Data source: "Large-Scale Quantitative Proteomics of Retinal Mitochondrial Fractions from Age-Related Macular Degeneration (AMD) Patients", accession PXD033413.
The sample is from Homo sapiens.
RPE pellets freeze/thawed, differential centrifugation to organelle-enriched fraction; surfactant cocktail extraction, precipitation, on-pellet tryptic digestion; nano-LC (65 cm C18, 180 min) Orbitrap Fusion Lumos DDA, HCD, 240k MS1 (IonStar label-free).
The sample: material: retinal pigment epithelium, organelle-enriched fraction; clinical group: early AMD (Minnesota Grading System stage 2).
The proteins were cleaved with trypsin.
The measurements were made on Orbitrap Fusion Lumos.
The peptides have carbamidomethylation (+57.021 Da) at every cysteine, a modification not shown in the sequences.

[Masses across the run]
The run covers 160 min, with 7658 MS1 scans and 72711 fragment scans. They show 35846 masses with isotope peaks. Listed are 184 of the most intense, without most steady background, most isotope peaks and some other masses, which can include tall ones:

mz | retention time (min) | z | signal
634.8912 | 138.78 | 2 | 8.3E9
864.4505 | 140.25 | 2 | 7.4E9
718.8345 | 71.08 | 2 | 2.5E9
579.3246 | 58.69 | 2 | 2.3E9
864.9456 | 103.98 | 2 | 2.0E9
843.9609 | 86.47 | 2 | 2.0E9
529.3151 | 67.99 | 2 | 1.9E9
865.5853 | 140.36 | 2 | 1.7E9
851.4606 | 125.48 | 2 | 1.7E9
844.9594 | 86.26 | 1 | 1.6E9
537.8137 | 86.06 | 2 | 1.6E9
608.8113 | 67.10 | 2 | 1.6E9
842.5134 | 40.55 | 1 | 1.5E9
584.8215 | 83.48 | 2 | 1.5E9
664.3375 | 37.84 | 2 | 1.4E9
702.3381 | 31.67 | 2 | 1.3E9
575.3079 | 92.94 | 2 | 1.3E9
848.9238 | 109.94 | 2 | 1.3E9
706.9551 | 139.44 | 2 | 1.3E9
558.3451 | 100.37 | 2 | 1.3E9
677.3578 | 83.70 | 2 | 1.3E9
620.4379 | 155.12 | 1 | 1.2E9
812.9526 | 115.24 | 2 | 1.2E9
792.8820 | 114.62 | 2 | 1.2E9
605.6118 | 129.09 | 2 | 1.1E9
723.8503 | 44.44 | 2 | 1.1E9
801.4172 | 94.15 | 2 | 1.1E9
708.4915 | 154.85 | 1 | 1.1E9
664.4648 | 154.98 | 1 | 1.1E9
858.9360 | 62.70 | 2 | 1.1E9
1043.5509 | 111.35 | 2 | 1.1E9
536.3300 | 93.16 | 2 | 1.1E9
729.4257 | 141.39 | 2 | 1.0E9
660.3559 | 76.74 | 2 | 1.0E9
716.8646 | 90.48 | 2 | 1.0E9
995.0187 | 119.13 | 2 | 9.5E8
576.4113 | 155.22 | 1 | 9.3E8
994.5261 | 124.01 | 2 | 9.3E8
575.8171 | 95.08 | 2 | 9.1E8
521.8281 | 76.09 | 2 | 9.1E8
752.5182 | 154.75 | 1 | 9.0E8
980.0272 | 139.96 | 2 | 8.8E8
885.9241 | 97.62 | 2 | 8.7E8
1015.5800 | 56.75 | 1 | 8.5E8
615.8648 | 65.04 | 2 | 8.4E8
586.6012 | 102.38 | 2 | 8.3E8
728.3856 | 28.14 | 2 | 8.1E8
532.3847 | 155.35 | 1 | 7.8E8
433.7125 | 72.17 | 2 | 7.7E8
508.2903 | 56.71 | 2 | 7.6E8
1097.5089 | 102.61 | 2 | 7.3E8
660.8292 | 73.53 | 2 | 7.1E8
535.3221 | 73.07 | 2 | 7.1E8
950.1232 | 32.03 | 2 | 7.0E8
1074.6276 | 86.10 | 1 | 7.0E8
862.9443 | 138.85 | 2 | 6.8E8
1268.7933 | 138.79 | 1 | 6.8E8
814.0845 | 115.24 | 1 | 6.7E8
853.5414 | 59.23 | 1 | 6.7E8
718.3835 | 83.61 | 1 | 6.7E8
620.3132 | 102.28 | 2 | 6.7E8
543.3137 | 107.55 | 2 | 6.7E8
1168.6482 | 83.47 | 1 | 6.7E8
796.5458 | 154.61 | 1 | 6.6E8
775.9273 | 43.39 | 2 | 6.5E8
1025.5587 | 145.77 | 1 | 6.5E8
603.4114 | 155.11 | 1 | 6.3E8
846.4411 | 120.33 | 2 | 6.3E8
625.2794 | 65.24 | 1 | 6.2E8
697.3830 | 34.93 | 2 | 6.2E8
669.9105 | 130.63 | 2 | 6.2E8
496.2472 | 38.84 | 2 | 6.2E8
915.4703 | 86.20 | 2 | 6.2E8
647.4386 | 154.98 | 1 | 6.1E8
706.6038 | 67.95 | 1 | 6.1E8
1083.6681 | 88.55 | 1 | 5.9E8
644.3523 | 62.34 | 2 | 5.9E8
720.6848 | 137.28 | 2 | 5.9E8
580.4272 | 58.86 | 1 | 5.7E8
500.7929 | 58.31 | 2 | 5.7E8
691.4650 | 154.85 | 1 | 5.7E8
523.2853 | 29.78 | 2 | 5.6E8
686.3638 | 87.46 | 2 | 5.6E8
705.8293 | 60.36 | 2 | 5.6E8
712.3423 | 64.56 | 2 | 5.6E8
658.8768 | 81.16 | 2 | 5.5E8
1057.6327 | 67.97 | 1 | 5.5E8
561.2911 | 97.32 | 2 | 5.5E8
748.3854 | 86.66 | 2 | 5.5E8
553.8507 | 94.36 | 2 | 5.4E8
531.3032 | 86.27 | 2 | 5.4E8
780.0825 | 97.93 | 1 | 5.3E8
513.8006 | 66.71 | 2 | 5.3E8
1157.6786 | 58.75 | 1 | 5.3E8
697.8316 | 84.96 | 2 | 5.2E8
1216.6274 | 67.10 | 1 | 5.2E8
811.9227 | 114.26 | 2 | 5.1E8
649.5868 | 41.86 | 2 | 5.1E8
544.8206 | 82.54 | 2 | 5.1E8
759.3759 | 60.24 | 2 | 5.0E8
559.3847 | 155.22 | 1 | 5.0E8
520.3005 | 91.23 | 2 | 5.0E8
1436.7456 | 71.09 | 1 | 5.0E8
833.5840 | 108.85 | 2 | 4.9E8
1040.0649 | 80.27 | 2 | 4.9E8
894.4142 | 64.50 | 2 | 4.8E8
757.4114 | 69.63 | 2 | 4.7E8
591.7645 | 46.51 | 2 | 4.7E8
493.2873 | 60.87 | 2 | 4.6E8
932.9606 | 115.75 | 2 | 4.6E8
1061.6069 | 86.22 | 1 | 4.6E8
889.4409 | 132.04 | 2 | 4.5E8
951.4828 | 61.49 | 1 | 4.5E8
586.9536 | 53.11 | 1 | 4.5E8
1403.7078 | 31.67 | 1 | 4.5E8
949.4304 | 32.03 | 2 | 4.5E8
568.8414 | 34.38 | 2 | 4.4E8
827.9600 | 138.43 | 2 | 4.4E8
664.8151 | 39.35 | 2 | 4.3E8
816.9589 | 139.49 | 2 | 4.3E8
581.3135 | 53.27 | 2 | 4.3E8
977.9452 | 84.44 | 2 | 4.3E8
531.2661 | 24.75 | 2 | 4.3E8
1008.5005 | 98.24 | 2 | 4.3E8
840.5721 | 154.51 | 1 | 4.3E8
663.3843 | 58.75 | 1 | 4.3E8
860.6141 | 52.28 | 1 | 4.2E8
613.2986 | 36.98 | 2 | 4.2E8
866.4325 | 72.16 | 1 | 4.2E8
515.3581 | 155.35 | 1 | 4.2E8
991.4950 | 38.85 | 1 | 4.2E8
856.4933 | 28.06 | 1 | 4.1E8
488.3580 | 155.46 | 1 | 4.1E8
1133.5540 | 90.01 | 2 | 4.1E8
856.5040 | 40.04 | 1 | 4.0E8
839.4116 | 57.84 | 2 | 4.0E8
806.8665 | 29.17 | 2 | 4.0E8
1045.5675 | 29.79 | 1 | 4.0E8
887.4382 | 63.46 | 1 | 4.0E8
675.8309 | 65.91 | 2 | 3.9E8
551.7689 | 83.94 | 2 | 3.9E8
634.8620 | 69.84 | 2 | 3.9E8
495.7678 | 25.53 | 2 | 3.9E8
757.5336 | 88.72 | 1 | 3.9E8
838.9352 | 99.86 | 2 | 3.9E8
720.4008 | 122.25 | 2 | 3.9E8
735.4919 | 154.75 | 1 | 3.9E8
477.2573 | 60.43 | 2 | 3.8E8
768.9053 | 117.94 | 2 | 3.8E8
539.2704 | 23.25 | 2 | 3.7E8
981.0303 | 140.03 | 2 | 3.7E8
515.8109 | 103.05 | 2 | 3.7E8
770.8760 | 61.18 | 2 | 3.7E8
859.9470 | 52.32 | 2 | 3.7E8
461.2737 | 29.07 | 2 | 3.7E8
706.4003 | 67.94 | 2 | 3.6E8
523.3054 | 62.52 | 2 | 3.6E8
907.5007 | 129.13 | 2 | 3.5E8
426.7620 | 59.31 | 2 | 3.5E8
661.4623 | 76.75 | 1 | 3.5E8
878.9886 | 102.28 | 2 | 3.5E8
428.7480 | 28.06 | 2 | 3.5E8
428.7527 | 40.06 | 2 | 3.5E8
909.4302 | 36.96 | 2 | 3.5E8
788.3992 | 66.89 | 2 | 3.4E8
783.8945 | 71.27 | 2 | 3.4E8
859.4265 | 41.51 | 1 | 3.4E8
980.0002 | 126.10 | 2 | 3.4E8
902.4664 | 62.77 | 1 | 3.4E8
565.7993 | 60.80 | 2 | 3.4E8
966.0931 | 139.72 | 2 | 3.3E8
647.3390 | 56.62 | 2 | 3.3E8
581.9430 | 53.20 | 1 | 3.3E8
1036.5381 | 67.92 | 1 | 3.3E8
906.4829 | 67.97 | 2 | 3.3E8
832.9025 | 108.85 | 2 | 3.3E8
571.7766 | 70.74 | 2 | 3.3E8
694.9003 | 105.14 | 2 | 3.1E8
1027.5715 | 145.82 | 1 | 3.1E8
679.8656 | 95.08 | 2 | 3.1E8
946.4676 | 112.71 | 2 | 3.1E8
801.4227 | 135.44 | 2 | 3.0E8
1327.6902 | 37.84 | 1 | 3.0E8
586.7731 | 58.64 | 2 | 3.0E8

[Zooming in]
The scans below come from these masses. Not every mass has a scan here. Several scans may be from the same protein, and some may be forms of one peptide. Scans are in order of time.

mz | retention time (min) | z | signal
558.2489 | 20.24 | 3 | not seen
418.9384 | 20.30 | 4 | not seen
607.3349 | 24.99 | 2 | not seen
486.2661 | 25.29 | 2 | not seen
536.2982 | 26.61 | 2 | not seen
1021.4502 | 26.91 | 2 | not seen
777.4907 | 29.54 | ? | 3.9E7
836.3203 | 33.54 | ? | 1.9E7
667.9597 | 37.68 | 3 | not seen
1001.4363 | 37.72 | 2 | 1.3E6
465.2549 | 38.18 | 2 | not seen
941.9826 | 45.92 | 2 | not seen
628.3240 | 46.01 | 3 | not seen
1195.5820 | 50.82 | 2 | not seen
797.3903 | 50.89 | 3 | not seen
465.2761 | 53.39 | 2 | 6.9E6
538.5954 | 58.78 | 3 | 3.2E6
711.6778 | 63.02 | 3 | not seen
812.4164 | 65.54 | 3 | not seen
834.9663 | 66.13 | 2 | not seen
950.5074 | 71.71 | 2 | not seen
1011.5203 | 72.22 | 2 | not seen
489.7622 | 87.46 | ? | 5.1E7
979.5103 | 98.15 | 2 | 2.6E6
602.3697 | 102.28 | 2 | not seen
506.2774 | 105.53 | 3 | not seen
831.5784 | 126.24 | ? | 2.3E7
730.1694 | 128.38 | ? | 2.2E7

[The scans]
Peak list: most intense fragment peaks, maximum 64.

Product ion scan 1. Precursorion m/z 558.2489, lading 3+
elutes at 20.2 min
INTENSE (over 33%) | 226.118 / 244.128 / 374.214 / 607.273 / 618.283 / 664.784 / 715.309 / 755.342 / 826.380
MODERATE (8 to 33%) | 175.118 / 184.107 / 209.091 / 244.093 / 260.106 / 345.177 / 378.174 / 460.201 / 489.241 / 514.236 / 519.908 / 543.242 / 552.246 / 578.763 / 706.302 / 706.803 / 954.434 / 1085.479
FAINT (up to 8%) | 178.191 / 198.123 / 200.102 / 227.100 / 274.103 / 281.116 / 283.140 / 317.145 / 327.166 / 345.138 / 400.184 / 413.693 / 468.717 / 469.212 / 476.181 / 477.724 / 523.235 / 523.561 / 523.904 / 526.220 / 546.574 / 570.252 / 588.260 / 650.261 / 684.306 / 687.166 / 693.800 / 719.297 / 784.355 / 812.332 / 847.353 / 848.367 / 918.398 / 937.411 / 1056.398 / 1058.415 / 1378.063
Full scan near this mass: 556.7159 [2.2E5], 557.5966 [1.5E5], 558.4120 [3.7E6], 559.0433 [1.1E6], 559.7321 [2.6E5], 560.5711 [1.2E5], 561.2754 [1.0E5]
Putative peptide: DKTDGAMQAHEDAQR
Estimated confidence: 99%
Annotated peaks:
y1	175.118
y3	374.214
y4	489.241
y5	618.283
y6	755.342
y6 2+	378.174
y7	826.380
y7 2+	413.693
y8	954.434
y8 2+	477.724
y9	1085.479
y9 2+	543.242
y10 2+	578.763
y11 2+	607.273
y12 2+	664.784
y13 2+	715.309
y14 3+	519.908
b2	244.128
b3	345.177
b4	460.201
b6	588.260
b7	719.297
b8	847.353
b9	918.398
b12 2+	650.261
y8-NH3	937.411
y8-H2O 2+	468.717
y8-NH3 2+	469.212
y13-H2O 2+	706.302
y13-NH3 2+	706.803
b2-H2O	226.118
b2-NH3	227.100
b3-H2O	327.166
b6-H2O	570.252
p-H2O 3+	552.246
internal QA	200.102
internal DGA	244.093
internal MQ	260.106
internal TDG	274.103
internal TDGA	345.138

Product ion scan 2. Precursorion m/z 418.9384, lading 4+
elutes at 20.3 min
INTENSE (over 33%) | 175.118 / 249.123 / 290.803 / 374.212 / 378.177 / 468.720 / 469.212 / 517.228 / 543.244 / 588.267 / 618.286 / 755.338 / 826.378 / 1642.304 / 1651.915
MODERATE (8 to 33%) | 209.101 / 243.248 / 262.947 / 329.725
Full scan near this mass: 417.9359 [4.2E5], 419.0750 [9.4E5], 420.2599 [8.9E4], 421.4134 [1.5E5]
Same neutral mass as scan 1, in a different charge state and at about the same time. Recurring here: scan 1's b6, y1, y3, y5, y6, y6 2+, y7 and y9 2+.
Putative peptide: DKTDGAMQAHEDAQR
Estimated confidence: 99%
Annotated peaks:
y1	175.118
y3	374.212
y5	618.286
y6	755.338
y6 2+	378.177
y7	826.378
y9 2+	543.244
b5	517.228
b6	588.267
y8-H2O 2+	468.720
y8-NH3 2+	469.212

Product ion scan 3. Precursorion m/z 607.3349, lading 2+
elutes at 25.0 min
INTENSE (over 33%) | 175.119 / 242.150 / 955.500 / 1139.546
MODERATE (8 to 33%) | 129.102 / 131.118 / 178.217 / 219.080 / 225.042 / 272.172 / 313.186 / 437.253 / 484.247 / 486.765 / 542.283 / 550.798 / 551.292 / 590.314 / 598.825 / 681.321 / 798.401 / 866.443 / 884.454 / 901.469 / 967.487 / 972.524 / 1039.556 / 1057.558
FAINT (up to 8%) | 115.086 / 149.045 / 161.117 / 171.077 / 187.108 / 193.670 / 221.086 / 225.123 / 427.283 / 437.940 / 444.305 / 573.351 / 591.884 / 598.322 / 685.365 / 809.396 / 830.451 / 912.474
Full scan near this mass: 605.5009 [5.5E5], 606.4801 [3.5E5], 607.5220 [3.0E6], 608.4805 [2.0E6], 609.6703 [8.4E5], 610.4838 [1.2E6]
Putative peptide: LQAAQEELRR
Estimated confidence: 99%
Annotated peaks:
y1	175.119
y3	444.305
y4	573.351
y6	830.451
y8	972.524
y8 2+	486.765
y9 2+	550.798
b2	242.150
b3	313.186
b9	1039.556
y3-NH3	427.283
y5-NH3	685.365
y7-NH3	884.454
y8-NH3	955.500
y9-NH3 2+	542.283
b2-NH3	225.123
p-NH3 2+	598.825

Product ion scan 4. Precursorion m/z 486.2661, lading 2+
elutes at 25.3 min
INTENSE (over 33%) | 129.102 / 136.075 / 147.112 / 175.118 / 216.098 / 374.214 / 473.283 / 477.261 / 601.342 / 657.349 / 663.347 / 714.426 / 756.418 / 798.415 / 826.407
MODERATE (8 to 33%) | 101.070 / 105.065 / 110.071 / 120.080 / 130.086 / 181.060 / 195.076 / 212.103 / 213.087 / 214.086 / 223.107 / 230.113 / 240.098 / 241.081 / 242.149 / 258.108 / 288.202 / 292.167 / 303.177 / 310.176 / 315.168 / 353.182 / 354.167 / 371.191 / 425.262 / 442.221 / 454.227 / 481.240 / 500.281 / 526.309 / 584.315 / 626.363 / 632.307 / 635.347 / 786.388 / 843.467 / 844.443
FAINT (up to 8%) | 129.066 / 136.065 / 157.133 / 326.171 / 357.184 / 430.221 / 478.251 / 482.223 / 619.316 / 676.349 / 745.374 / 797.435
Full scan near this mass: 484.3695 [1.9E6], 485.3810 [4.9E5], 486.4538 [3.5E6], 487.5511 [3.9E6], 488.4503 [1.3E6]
Putative peptide: QELQVAQR
Estimated confidence: 99%
Annotated peaks:
y1	175.118
y2	303.177
y3	374.214
y4	473.283
y5	601.342
y6	714.426
y7	843.467
b2	258.108
b3	371.191
y3-NH3	357.184
y5-NH3	584.315
b2-H2O	240.098
b2-NH3	241.081
b3-H2O	353.182
b3-NH3	354.167
b4-H2O	481.240
b4-NH3	482.223
a1	101.070
a2	230.113
p-H2O 2+	477.261
internal LQ	242.149
Another precursor seems to contribute: SQVMTHLR, 2+, precursor 486.26. Ions: b2 216.098, y2 288.202, b3 315.168, y3 425.262, y4 526.309, y5 657.349, y6 756.418

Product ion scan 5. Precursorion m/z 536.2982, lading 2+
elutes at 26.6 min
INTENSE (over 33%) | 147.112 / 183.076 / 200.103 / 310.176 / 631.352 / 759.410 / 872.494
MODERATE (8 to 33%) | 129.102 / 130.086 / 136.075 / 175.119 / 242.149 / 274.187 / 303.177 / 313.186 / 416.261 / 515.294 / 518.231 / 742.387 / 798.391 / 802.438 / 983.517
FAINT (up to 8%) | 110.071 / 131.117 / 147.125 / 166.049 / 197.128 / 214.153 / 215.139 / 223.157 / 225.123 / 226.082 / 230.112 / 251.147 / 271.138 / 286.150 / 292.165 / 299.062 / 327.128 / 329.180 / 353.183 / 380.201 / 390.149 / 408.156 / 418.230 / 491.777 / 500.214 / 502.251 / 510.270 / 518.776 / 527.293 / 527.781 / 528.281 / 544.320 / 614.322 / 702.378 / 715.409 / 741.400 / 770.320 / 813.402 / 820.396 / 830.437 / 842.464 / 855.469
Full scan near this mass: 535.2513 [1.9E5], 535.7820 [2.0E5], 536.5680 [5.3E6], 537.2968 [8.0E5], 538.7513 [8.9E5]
Putative peptide: AQLQSQLQR
Estimated confidence: 99%
Annotated peaks:
y1	175.119
y2	303.177
y3	416.261
y4	544.320
y5	631.352
y6	759.410
y7	872.494
b2	200.103
b3	313.186
b5	528.281
y2-NH3	286.150
y5-NH3	614.322
y6-H2O	741.400
y6-NH3	742.387
y7-NH3	855.469
y8-NH3	983.517
y8-H2O 2+	491.777
b2-NH3	183.076
b5-H2O	510.270
p-H2O 2+	527.293
p-NH3 2+	527.781
internal QL-CO	214.153
internal QL	242.149
internal LQS	329.180

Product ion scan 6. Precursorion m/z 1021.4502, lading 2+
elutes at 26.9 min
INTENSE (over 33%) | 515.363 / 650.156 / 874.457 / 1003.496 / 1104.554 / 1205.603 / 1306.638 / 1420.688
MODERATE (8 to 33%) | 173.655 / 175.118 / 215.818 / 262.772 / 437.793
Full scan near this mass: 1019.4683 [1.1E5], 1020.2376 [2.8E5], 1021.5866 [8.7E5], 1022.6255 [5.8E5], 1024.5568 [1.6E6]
Putative peptide: GSTESCNTTTEDEDLKVR
Estimated confidence: 90%
Annotated peaks:
y1	175.118
y4	515.363
y7	874.457
y8	1003.496
y9	1104.554
y10	1205.603
y11	1306.638
y12	1420.688

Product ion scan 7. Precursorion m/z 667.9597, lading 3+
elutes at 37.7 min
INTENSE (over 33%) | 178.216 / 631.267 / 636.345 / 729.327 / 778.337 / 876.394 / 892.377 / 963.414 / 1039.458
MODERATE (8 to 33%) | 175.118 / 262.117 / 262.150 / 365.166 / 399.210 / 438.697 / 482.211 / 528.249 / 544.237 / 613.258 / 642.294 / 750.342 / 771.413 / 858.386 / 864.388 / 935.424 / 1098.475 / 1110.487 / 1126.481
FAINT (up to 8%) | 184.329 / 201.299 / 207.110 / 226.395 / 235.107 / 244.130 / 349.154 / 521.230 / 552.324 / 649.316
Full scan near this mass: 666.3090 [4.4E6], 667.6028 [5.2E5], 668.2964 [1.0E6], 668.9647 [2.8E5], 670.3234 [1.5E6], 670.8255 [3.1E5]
Putative peptide: REEESFNAYFSNEHSR
Estimated confidence: 99%
Annotated peaks:
y1	175.118
y2	262.150
y3	399.210
y4	528.249
y5	642.294
y6	729.327
y6 2+	365.166
y7	876.394
y7 2+	438.697
y8	1039.458
y9	1110.487
b4	544.237
b5	631.267
b6	778.337
b7	892.377
b8	963.414
b8 2+	482.211
b9	1126.481
y7-H2O	858.386
b5-H2O	613.258
a6	750.342
a7	864.388
a8	935.424
internal SF	235.107
internal FN	262.117

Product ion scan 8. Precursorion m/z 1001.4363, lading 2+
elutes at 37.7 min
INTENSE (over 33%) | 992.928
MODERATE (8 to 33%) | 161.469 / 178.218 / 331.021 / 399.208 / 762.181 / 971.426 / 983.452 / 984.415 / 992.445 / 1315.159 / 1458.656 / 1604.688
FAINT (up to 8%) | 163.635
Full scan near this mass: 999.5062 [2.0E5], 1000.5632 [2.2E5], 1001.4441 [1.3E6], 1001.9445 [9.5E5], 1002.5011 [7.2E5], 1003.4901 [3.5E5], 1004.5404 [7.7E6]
Putative peptide: REEESFNAYFSNEHSR
Estimated confidence: 60%
Other contenders: other 40%
Annotated peaks:
y3	399.208
y12	1458.656
p-H2O 2+	992.445
p-NH3 2+	992.928

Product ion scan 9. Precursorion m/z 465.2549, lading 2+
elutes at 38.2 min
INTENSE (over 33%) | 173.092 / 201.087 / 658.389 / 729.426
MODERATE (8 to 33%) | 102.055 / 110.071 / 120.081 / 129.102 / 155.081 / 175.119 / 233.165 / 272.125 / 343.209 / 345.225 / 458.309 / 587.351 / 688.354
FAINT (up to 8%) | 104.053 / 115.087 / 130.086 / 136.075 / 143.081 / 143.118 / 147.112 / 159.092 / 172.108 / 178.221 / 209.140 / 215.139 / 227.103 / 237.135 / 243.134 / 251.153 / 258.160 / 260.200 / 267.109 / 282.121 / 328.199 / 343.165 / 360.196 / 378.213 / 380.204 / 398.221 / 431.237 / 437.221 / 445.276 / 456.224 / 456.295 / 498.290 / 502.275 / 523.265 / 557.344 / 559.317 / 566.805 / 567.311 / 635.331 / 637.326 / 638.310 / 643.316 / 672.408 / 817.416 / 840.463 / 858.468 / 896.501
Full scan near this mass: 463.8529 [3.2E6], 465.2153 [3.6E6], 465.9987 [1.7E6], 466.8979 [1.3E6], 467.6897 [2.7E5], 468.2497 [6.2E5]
Putative peptide: AEAAELGLR
Estimated confidence: 99%
Annotated peaks:
y1	175.119
y3	345.225
y4	458.309
y5	587.351
y6	658.389
y7	729.426
y8	858.468
b2	201.087
b3	272.125
b4	343.165
y3-NH3	328.199
y8-H2O	840.463
a2	173.092
internal AA-CO	115.087
internal AA	143.081
internal EL-CO	215.139
internal EL	243.134
immonium E	102.055
Another precursor seems to contribute: FIHVSHLNANIK, 3+, precursor 464.93. Ions: y1 147.112, b3 398.221, y4 445.276, y5 559.317, y6 672.408, y8 896.501

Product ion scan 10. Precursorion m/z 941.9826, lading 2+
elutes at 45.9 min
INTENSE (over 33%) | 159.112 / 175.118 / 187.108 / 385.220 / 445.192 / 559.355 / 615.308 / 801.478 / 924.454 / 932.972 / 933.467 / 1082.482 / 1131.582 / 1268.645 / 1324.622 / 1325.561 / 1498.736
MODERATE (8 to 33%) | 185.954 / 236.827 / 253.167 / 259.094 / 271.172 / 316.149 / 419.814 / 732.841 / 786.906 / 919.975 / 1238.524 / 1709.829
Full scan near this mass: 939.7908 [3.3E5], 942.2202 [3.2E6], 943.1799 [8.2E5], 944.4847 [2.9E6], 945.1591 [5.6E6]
Putative peptide: LRDTEHSQDLESALIR
Estimated confidence: 90%
Annotated peaks:
y1	175.118
y5	559.355
y7	801.478
y10	1131.582
y11	1268.645
y13	1498.736
b3	385.220
b5	615.308
b9	1082.482
b11	1324.622
y2-NH3	271.172
b2-NH3	253.167
b13-H2O 2+	732.841
p-H2O 2+	932.972
p-NH3 2+	933.467
Another precursor seems to contribute: SVEELSSTECHQWYK, 2+, precursor 941.92. Ions: b2 187.108, b3 316.149, b4 445.192, y9 1238.524, y10 1325.561

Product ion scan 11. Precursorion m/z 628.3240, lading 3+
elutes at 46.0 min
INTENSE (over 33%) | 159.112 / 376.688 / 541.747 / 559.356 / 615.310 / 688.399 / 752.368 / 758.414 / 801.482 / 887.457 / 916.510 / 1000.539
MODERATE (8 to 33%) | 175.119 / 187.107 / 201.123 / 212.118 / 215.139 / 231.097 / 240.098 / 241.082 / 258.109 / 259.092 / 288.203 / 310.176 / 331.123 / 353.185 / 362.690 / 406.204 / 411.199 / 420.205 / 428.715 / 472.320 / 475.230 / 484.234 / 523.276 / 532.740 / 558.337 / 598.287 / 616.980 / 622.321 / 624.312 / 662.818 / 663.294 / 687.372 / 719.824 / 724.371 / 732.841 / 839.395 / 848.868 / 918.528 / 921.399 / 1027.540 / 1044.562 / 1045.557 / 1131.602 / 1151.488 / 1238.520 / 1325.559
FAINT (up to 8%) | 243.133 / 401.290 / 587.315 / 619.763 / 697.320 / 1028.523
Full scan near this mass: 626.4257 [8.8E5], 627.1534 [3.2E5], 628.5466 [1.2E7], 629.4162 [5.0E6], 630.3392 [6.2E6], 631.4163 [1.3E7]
The same neutral mass as scan 10, at another charge and at about the same time. Recurring here: that scan's b5, y1, y5, y7 and y10.
Putative peptide: LRDTEHSQDLESALIR
Estimated confidence: 99%
Annotated peaks:
y1	175.119
y2	288.203
y3	401.290
y4	472.320
y5	559.356
y6	688.399
y7	801.482
y8	916.510
y9	1044.562
y10	1131.602
b5	615.310
b6	752.368
b6 2+	376.688
b7	839.395
b7 2+	420.205
b8 2+	484.234
b9 2+	541.747
b10 2+	598.287
y9-NH3	1027.540
b7-H2O 2+	411.199
b8-H2O 2+	475.230
b9-H2O 2+	532.740
b12-H2O 2+	697.320
b13-H2O 2+	732.841
a5	587.315
a6	724.371
p-H2O 3+	622.321
internal LE-CO	215.139
internal TE	231.097
internal LE	243.133
internal SQD	331.123
y9 M+1	1045.557
Another precursor seems to contribute: SVEELSSTECHQWYK, 3+, precursor 628.28. Ions: b2 187.107, y2 310.176, y4 624.312, y6 921.399, y8 1151.488, y9 1238.520, y10 1325.559

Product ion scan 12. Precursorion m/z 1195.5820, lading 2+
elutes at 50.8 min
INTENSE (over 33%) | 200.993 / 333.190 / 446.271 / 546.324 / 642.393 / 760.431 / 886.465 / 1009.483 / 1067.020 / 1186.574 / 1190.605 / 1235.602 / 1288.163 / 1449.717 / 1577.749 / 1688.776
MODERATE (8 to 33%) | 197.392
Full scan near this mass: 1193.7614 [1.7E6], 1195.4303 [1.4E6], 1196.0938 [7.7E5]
Putative peptide: EKDLAQQQMQSDLDKADLSAR
Estimated confidence: 90%
Annotated peaks:
y3	333.190
y4	446.271
y7	760.431
y11	1190.605
y13	1449.717
y14	1577.749
y18 2+	1009.483
y19 2+	1067.020
y15-NH3	1688.776
p-H2O 2+	1186.574

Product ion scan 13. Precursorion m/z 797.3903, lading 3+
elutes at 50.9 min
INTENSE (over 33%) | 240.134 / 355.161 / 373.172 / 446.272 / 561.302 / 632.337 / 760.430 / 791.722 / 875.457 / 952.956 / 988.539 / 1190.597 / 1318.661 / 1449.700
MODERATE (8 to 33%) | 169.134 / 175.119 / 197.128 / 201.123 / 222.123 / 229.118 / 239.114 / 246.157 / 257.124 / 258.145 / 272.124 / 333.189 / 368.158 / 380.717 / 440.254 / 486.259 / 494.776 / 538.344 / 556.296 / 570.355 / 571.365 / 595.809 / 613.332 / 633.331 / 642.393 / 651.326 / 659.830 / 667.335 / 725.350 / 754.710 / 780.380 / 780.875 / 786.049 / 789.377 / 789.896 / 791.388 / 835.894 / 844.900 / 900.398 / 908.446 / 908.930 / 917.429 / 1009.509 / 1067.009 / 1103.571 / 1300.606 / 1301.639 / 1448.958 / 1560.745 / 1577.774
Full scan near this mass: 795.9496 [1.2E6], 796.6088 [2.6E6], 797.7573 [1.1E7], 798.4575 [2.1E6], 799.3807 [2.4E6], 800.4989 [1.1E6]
Same neutral mass as scan 12, at another charge and at about the same time. Recurring here: scan 12's y3, y4, y7, y11, y13, y14 and y19 2+.
Putative peptide: EKDLAQQQMQSDLDKADLSAR
Estimated confidence: 99%
Annotated peaks:
y1	175.119
y2	246.157
y3	333.189
y4	446.272
y5	561.302
y6	632.337
y7	760.430
y7 2+	380.717
y8	875.457
y9	988.539
y9 2+	494.776
y10	1103.571
y11	1190.597
y11 2+	595.809
y12	1318.661
y12 2+	659.830
y13	1449.700
y13 2+	725.350
y14	1577.774
y14 2+	789.377
y16 2+	917.429
y17 2+	952.956
y18 2+	1009.509
y19 2+	1067.009
b2	258.145
b3	373.172
b4	486.259
y12-NH3	1301.639
y12-NH3 2+	651.326
y14-NH3	1560.745
y14-H2O 2+	780.380
y14-NH3 2+	780.875
y15-NH3 2+	844.900
y16-H2O 2+	908.446
y16-NH3 2+	908.930
b2-H2O	240.134
b3-H2O	355.161
b6-H2O	667.335
p-H2O 3+	791.388
p-NH3 3+	791.722
internal LS	201.123
internal DL	229.118
internal QQ	257.124

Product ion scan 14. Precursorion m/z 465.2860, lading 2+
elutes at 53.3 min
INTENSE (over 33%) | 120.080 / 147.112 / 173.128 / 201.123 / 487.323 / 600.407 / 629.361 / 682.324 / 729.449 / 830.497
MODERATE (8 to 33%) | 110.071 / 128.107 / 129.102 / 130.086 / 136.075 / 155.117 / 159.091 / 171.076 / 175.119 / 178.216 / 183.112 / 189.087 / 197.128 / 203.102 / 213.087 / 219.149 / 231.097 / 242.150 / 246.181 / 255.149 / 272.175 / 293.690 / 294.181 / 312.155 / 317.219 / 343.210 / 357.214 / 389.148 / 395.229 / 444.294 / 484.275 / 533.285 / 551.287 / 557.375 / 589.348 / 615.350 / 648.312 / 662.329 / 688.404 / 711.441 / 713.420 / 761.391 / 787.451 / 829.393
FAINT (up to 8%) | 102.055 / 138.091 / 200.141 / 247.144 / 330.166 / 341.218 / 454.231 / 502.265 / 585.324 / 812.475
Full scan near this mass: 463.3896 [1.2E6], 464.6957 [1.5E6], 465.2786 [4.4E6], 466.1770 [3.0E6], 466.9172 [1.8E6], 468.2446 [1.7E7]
Putative peptide: VTELGLAVK
Estimated confidence: 99%
Annotated peaks:
y1	147.112
y2	246.181
y3	317.219
y5	487.323
y6	600.407
y7	729.449
y8	830.497
b2	201.123
b3	330.166
y1-H2O	129.102
y1-NH3	130.086
y7-H2O	711.441
b2-H2O	183.112
b3-H2O	312.155
a2	173.128
internal TE-CO	203.102
internal TE-H2O	213.087
internal TE	231.097
internal GLA	242.150
internal GLAV	341.218
immonium E	102.055

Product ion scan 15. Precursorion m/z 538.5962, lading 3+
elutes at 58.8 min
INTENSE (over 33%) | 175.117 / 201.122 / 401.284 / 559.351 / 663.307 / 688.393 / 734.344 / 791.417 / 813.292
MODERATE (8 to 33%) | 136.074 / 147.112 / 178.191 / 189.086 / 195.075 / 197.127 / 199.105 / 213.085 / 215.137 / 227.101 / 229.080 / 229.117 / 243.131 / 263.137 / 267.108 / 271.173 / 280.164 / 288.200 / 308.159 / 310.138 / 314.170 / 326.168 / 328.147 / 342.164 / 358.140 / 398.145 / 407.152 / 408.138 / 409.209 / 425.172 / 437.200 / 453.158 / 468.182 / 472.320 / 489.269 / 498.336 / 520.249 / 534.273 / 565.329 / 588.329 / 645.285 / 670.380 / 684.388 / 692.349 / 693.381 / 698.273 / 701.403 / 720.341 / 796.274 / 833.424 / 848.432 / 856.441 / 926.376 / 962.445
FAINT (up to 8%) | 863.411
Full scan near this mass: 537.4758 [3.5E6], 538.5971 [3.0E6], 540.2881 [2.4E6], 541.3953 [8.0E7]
Compared with scan 11, this peptide measures about 269.18 Da lighter. The peaks in common include scan 11's y1, y2, y3, y4, y5 and y6. Shifted by that mass, divided by the ion's charge: that scan's b9 2+ to 407.152 (b7 2+ here).
Putative peptide: DTEHSQDLESALIR
Estimated confidence: 99%
Annotated peaks:
y1	175.117
y2	288.200
y3	401.284
y4	472.320
y5	559.351
y6	688.393
b6	698.273
b7	813.292
b7 2+	407.152
b8	926.376
y2-NH3	271.173
y6-H2O	670.380
b7-NH3	796.274
b7-H2O 2+	398.145
a2	189.086
internal DL-CO	201.122
internal LE-CO	215.137
internal DL	229.117
internal LE	243.131
internal EH	267.108
internal HSQD	468.182

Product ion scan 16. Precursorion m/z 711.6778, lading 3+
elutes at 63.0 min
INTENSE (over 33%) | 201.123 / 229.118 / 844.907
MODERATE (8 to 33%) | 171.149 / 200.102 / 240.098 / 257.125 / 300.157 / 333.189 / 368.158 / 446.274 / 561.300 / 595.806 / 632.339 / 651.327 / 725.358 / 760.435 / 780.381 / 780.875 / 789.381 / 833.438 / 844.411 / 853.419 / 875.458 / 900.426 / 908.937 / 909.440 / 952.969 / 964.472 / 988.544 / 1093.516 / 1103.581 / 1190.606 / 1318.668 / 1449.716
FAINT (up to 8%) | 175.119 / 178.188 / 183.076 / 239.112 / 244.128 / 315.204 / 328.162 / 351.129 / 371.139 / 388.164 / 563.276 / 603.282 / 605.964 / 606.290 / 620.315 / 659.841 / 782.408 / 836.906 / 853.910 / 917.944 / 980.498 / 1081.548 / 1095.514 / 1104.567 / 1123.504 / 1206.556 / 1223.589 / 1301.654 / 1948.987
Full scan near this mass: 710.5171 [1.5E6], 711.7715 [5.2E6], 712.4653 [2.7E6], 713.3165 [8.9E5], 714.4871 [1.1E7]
Against scan 13, the neutral mass is about 257.14 Da lighter. Recurring here: scan 13's y11, y11 2+, y12, y12 2+, y13, y13 2+, y14 2+ and y17 2+. Moved by the same mass: scan 13's b4 to 229.118 (b2 here).
Putative peptide: DLAQQQMQSDLDKADLSAR
Estimated confidence: 99%
Annotated peaks:
y1	175.119
y3	333.189
y4	446.274
y5	561.300
y6	632.339
y7	760.435
y8	875.458
y9	988.544
y10	1103.581
y11	1190.606
y11 2+	595.806
y12	1318.668
y12 2+	659.841
y13	1449.716
y13 2+	725.358
y14 2+	789.381
y15 2+	853.419
y17 2+	952.969
b2	229.118
b3	300.157
y12-NH3	1301.654
y12-NH3 2+	651.327
y14-H2O 2+	780.381
y14-NH3 2+	780.875
y15-H2O 2+	844.411
y15-NH3 2+	844.907
y16-NH3 2+	908.937
a2	201.123
internal AQ	200.102
internal DK	244.128
internal QQ	257.125
internal AQQ	328.162
internal QQM	388.164
y16-NH3 2+ M+1	909.440

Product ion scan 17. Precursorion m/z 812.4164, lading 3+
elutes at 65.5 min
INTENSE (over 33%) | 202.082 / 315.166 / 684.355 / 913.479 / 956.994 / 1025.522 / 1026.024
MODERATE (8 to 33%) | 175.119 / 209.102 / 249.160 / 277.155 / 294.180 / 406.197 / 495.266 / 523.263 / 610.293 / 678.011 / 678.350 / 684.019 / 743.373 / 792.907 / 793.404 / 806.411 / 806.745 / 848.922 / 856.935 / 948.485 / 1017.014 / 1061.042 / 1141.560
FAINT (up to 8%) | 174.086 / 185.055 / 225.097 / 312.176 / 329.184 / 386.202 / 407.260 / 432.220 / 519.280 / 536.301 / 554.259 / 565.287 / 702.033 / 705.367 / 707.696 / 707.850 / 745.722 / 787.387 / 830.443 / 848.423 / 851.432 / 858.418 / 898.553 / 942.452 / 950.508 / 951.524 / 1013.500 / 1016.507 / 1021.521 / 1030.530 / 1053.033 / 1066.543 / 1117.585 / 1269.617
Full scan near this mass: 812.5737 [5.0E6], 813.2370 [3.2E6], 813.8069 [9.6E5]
Putative peptide: SNLAHSLQVAQQQAEELRQER
Estimated confidence: 99%
Annotated peaks:
y1	175.119
y3	432.220
y6	830.443
y8	1030.530
y11 2+	707.850
y12 2+	743.373
y13 2+	792.907
y14 2+	856.935
y15 2+	913.479
y16 2+	956.994
y17 2+	1025.522
y18 2+	1061.042
y18 3+	707.696
y19 2+	1117.585
b2	202.082
b3	315.166
b4	386.202
b5	523.263
b6	610.293
b8	851.432
b9	950.508
b19 2+	1066.543
y8-NH3	1013.500
y9-NH3	1141.560
y10-NH3	1269.617
y14-NH3 2+	848.423
y16-NH3 2+	948.485
y17-NH3 2+	1017.014
b2-NH3	185.055
b7-H2O	705.367
a2	174.086
a5	495.266
p-H2O 3+	806.411
p-NH3 3+	806.745
internal AH	209.102
internal HS	225.097
internal SLQ	329.184
y13 2+ M+1	793.404
y14-NH3 2+ M+1	848.922
y17 2+ M+1	1026.024

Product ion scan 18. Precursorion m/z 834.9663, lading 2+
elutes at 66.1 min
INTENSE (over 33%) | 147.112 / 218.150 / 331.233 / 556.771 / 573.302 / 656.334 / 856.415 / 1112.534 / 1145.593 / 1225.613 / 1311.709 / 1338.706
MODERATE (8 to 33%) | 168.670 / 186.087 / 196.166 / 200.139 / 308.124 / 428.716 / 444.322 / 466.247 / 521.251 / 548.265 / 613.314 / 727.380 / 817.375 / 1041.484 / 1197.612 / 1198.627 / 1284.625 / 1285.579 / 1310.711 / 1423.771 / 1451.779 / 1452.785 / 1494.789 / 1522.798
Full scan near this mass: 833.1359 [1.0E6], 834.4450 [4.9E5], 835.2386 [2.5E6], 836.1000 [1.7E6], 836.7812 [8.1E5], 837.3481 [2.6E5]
Putative peptide: REQLEAEGQALLLAK
Estimated confidence: 99%
Annotated peaks:
y1	147.112
y2	218.150
y3	331.233
y4	444.322
b5	656.334
b6	727.380
b7	856.415
b7 2+	428.716
b9	1041.484
b9 2+	521.251
b10	1112.534
b10 2+	556.771
b11	1225.613
b11 2+	613.314
b12	1338.706
b13	1451.779
b14	1522.798
y2-H2O	200.139
a11	1197.612
a12	1310.711
internal GQ	186.087
a12 M+1	1311.709
b13 M+1	1452.785

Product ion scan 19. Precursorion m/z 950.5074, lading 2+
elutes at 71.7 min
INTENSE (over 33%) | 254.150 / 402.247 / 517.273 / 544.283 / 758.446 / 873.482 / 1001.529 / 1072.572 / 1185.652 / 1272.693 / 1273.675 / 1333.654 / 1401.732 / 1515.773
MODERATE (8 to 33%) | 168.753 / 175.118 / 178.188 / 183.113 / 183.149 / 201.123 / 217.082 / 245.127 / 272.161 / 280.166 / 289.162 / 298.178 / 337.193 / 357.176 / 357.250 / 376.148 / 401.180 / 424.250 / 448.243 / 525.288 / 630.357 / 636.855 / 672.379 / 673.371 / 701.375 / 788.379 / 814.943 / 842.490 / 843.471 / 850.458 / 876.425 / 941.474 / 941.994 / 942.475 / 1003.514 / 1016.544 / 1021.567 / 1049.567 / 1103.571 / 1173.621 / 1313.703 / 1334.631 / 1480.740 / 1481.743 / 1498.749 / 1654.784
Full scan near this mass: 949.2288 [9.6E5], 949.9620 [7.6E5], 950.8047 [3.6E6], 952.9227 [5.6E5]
Putative peptide: LSALNESLAQDKLDLNR
Estimated confidence: 99%
Annotated peaks:
y1	175.118
y2	289.162
y3	402.247
y4	517.273
y5	630.357
y6	758.446
y7	873.482
y8	1001.529
y9	1072.572
y10	1185.652
y11	1272.693
y11 2+	636.855
y12	1401.732
y12 2+	701.375
y13	1515.773
y14 2+	814.943
y15 2+	850.458
b2	201.123
b3	272.161
b14	1498.749
b2-H2O	183.113
b3-H2O	254.150
b14-H2O	1480.740
b14-NH3	1481.743
p-NH3 2+	941.994
internal ES	217.082
internal LNE	357.176

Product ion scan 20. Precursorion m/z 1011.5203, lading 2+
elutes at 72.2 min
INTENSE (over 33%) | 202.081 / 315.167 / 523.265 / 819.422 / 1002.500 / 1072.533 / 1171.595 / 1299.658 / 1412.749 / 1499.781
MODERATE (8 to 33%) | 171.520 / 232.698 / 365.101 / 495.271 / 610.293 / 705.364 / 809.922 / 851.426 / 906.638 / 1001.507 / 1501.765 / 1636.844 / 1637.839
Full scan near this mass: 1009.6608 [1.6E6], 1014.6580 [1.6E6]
Compared with scan 17, the neutral mass is about 413.20 Da lighter. Shared peaks include scan 17's b2, b3, b5, b6 and b8.
Putative peptide: SNLAHSLQVAQQQAEELR
Estimated confidence: 99%
Annotated peaks:
y8	1001.507
y9	1072.533
y10	1171.595
y11	1299.658
y12	1412.749
y13	1499.781
y14	1636.844
b2	202.081
b3	315.167
b5	523.265
b6	610.293
b8	851.426
y14-H2O 2+	809.922
b7-H2O	705.364
p-H2O 2+	1002.500
y14 M+1	1637.839

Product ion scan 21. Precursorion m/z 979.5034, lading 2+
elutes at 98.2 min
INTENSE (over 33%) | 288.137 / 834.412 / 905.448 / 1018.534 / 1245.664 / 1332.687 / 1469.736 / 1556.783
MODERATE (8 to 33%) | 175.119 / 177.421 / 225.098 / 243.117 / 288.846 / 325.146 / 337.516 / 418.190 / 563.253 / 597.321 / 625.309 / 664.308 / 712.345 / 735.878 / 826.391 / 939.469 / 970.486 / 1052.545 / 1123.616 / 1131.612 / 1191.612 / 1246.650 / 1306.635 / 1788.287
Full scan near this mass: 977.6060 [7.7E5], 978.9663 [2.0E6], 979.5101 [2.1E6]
Putative peptide: no peptide assigned
Some peaks fit a peptide that may have been co-isolated: GVMISHSNIIAGITGMAER, 2+, precursor 979.00. Ions: y1 175.119, b3 288.137, b6 625.309, y6 664.308, b7 712.345, b8 826.391, y8 834.412, y9 905.448, b9 939.469, y10 1018.534, y11 1131.612, y12 1245.664, y13 1332.687, y15 1556.783

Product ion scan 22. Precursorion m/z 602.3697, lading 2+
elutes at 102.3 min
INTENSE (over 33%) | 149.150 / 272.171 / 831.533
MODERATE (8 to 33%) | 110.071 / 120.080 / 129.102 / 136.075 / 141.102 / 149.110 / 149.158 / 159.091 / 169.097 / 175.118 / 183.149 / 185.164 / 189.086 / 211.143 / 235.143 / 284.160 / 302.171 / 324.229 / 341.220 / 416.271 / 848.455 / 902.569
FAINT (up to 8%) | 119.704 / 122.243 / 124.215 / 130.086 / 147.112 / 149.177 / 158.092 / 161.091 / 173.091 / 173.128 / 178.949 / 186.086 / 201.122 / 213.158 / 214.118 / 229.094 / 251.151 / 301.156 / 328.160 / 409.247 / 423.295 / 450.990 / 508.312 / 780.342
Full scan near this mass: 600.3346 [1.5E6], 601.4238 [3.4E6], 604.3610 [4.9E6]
Putative peptide: TSLAPIIVYVK
Estimated confidence: 99%
Annotated peaks:
y1	147.112
y3	409.247
y4	508.312
y7	831.533
y7 2+	416.271
y8	902.569
b2	189.086
b3	302.171
y1-H2O	129.102
y1-NH3	130.086
b3-H2O	284.160
a2	161.091
internal PII	324.229
internal PIIV	423.295
immonium Y	136.075

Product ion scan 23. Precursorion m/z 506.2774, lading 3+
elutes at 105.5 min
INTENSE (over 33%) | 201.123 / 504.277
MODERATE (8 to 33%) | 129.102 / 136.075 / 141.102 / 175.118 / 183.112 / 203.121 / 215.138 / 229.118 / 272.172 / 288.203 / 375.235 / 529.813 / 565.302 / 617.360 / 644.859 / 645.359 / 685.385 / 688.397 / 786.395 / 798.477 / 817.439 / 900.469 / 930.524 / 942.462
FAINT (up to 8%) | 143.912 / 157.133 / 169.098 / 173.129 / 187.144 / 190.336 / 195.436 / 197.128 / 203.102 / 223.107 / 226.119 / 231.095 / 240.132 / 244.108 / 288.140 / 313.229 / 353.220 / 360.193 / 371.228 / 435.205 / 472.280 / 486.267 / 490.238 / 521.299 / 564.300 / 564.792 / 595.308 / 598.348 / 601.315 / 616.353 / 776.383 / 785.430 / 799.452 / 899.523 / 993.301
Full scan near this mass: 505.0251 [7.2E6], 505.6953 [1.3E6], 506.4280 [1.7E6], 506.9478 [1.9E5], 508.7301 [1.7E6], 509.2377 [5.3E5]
Putative peptide: DLTEKLEALESLR
Estimated confidence: 99%
Annotated peaks:
y1	175.118
y2	288.203
y3	375.235
y4	504.277
y5	617.360
y6	688.397
y7	817.439
y8	930.524
y9 2+	529.813
y11 2+	644.859
b2	229.118
b8	900.469
y4-H2O	486.267
y9-NH3 2+	521.299
a2	201.123
internal LT-CO	187.144
internal LT-H2O	197.128
internal TE-CO	203.102
internal LT	215.138
internal TE	231.095
internal EKL-H2O	353.220
internal EKL	371.228
y11 2+ M+1	645.359

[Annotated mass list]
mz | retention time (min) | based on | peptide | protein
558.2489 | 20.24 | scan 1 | DKTDGAMQAHEDAQR | CROCC
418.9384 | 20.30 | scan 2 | DKTDGAMQAHEDAQR | CROCC
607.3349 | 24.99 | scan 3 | LQAAQEELRR | CROCC (or a close relative)
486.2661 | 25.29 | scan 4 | QELQVAQR | CROCC
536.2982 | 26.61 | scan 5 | AQLQSQLQR | CROCC
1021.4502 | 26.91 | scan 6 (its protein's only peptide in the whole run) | GSTESCNTTTEDEDLKVR | CAMK2G (rests on one peptide)
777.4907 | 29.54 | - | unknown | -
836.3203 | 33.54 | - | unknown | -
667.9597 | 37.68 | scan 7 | REEESFNAYFSNEHSR | CROCC
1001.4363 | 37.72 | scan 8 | REEESFNAYFSNEHSR (uncertain) | CROCC, if the peptide is right
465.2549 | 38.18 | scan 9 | AEAAELGLR | CROCC
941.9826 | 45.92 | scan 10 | LRDTEHSQDLESALIR | CROCC
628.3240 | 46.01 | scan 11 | LRDTEHSQDLESALIR | CROCC
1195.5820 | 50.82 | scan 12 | EKDLAQQQMQSDLDKADLSAR | CROCC
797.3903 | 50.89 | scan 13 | EKDLAQQQMQSDLDKADLSAR | CROCC
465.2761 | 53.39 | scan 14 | VTELGLAVK | CROCC
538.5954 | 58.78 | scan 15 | DTEHSQDLESALIR | CROCC
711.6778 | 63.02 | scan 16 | DLAQQQMQSDLDKADLSAR | CROCC
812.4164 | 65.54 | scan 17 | SNLAHSLQVAQQQAEELRQER | CROCC
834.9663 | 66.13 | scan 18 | REQLEAEGQALLLAK | CROCC
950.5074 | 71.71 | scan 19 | LSALNESLAQDKLDLNR | CROCC
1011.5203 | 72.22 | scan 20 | SNLAHSLQVAQQQAEELR | CROCC
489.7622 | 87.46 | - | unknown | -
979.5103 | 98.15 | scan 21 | unknown | -
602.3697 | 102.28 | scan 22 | TSLAPIIVYVK | CACNB2 (or a close relative)
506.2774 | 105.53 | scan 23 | DLTEKLEALESLR | CROCC
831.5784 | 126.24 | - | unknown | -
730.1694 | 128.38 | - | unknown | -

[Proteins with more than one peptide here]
- Scans 1, 2, 3, 4, 5, 7, 9, 10, 11, 12, 13, 14, 15, 16, 17, 18, 19, 20 and 23: 16 peptides of Rootletin (CROCC, Q5TZA2). These scans cover residues 206-221, 280-295, 378-407, 422-434, 575-589, 606-626, 629-638, 741-757, 927-941, 1014-1022, 1343-1350 and 1396-1404 of its 2017 residues. 1 of the peptides could also come from a close relative. Scan 8 may belong here too.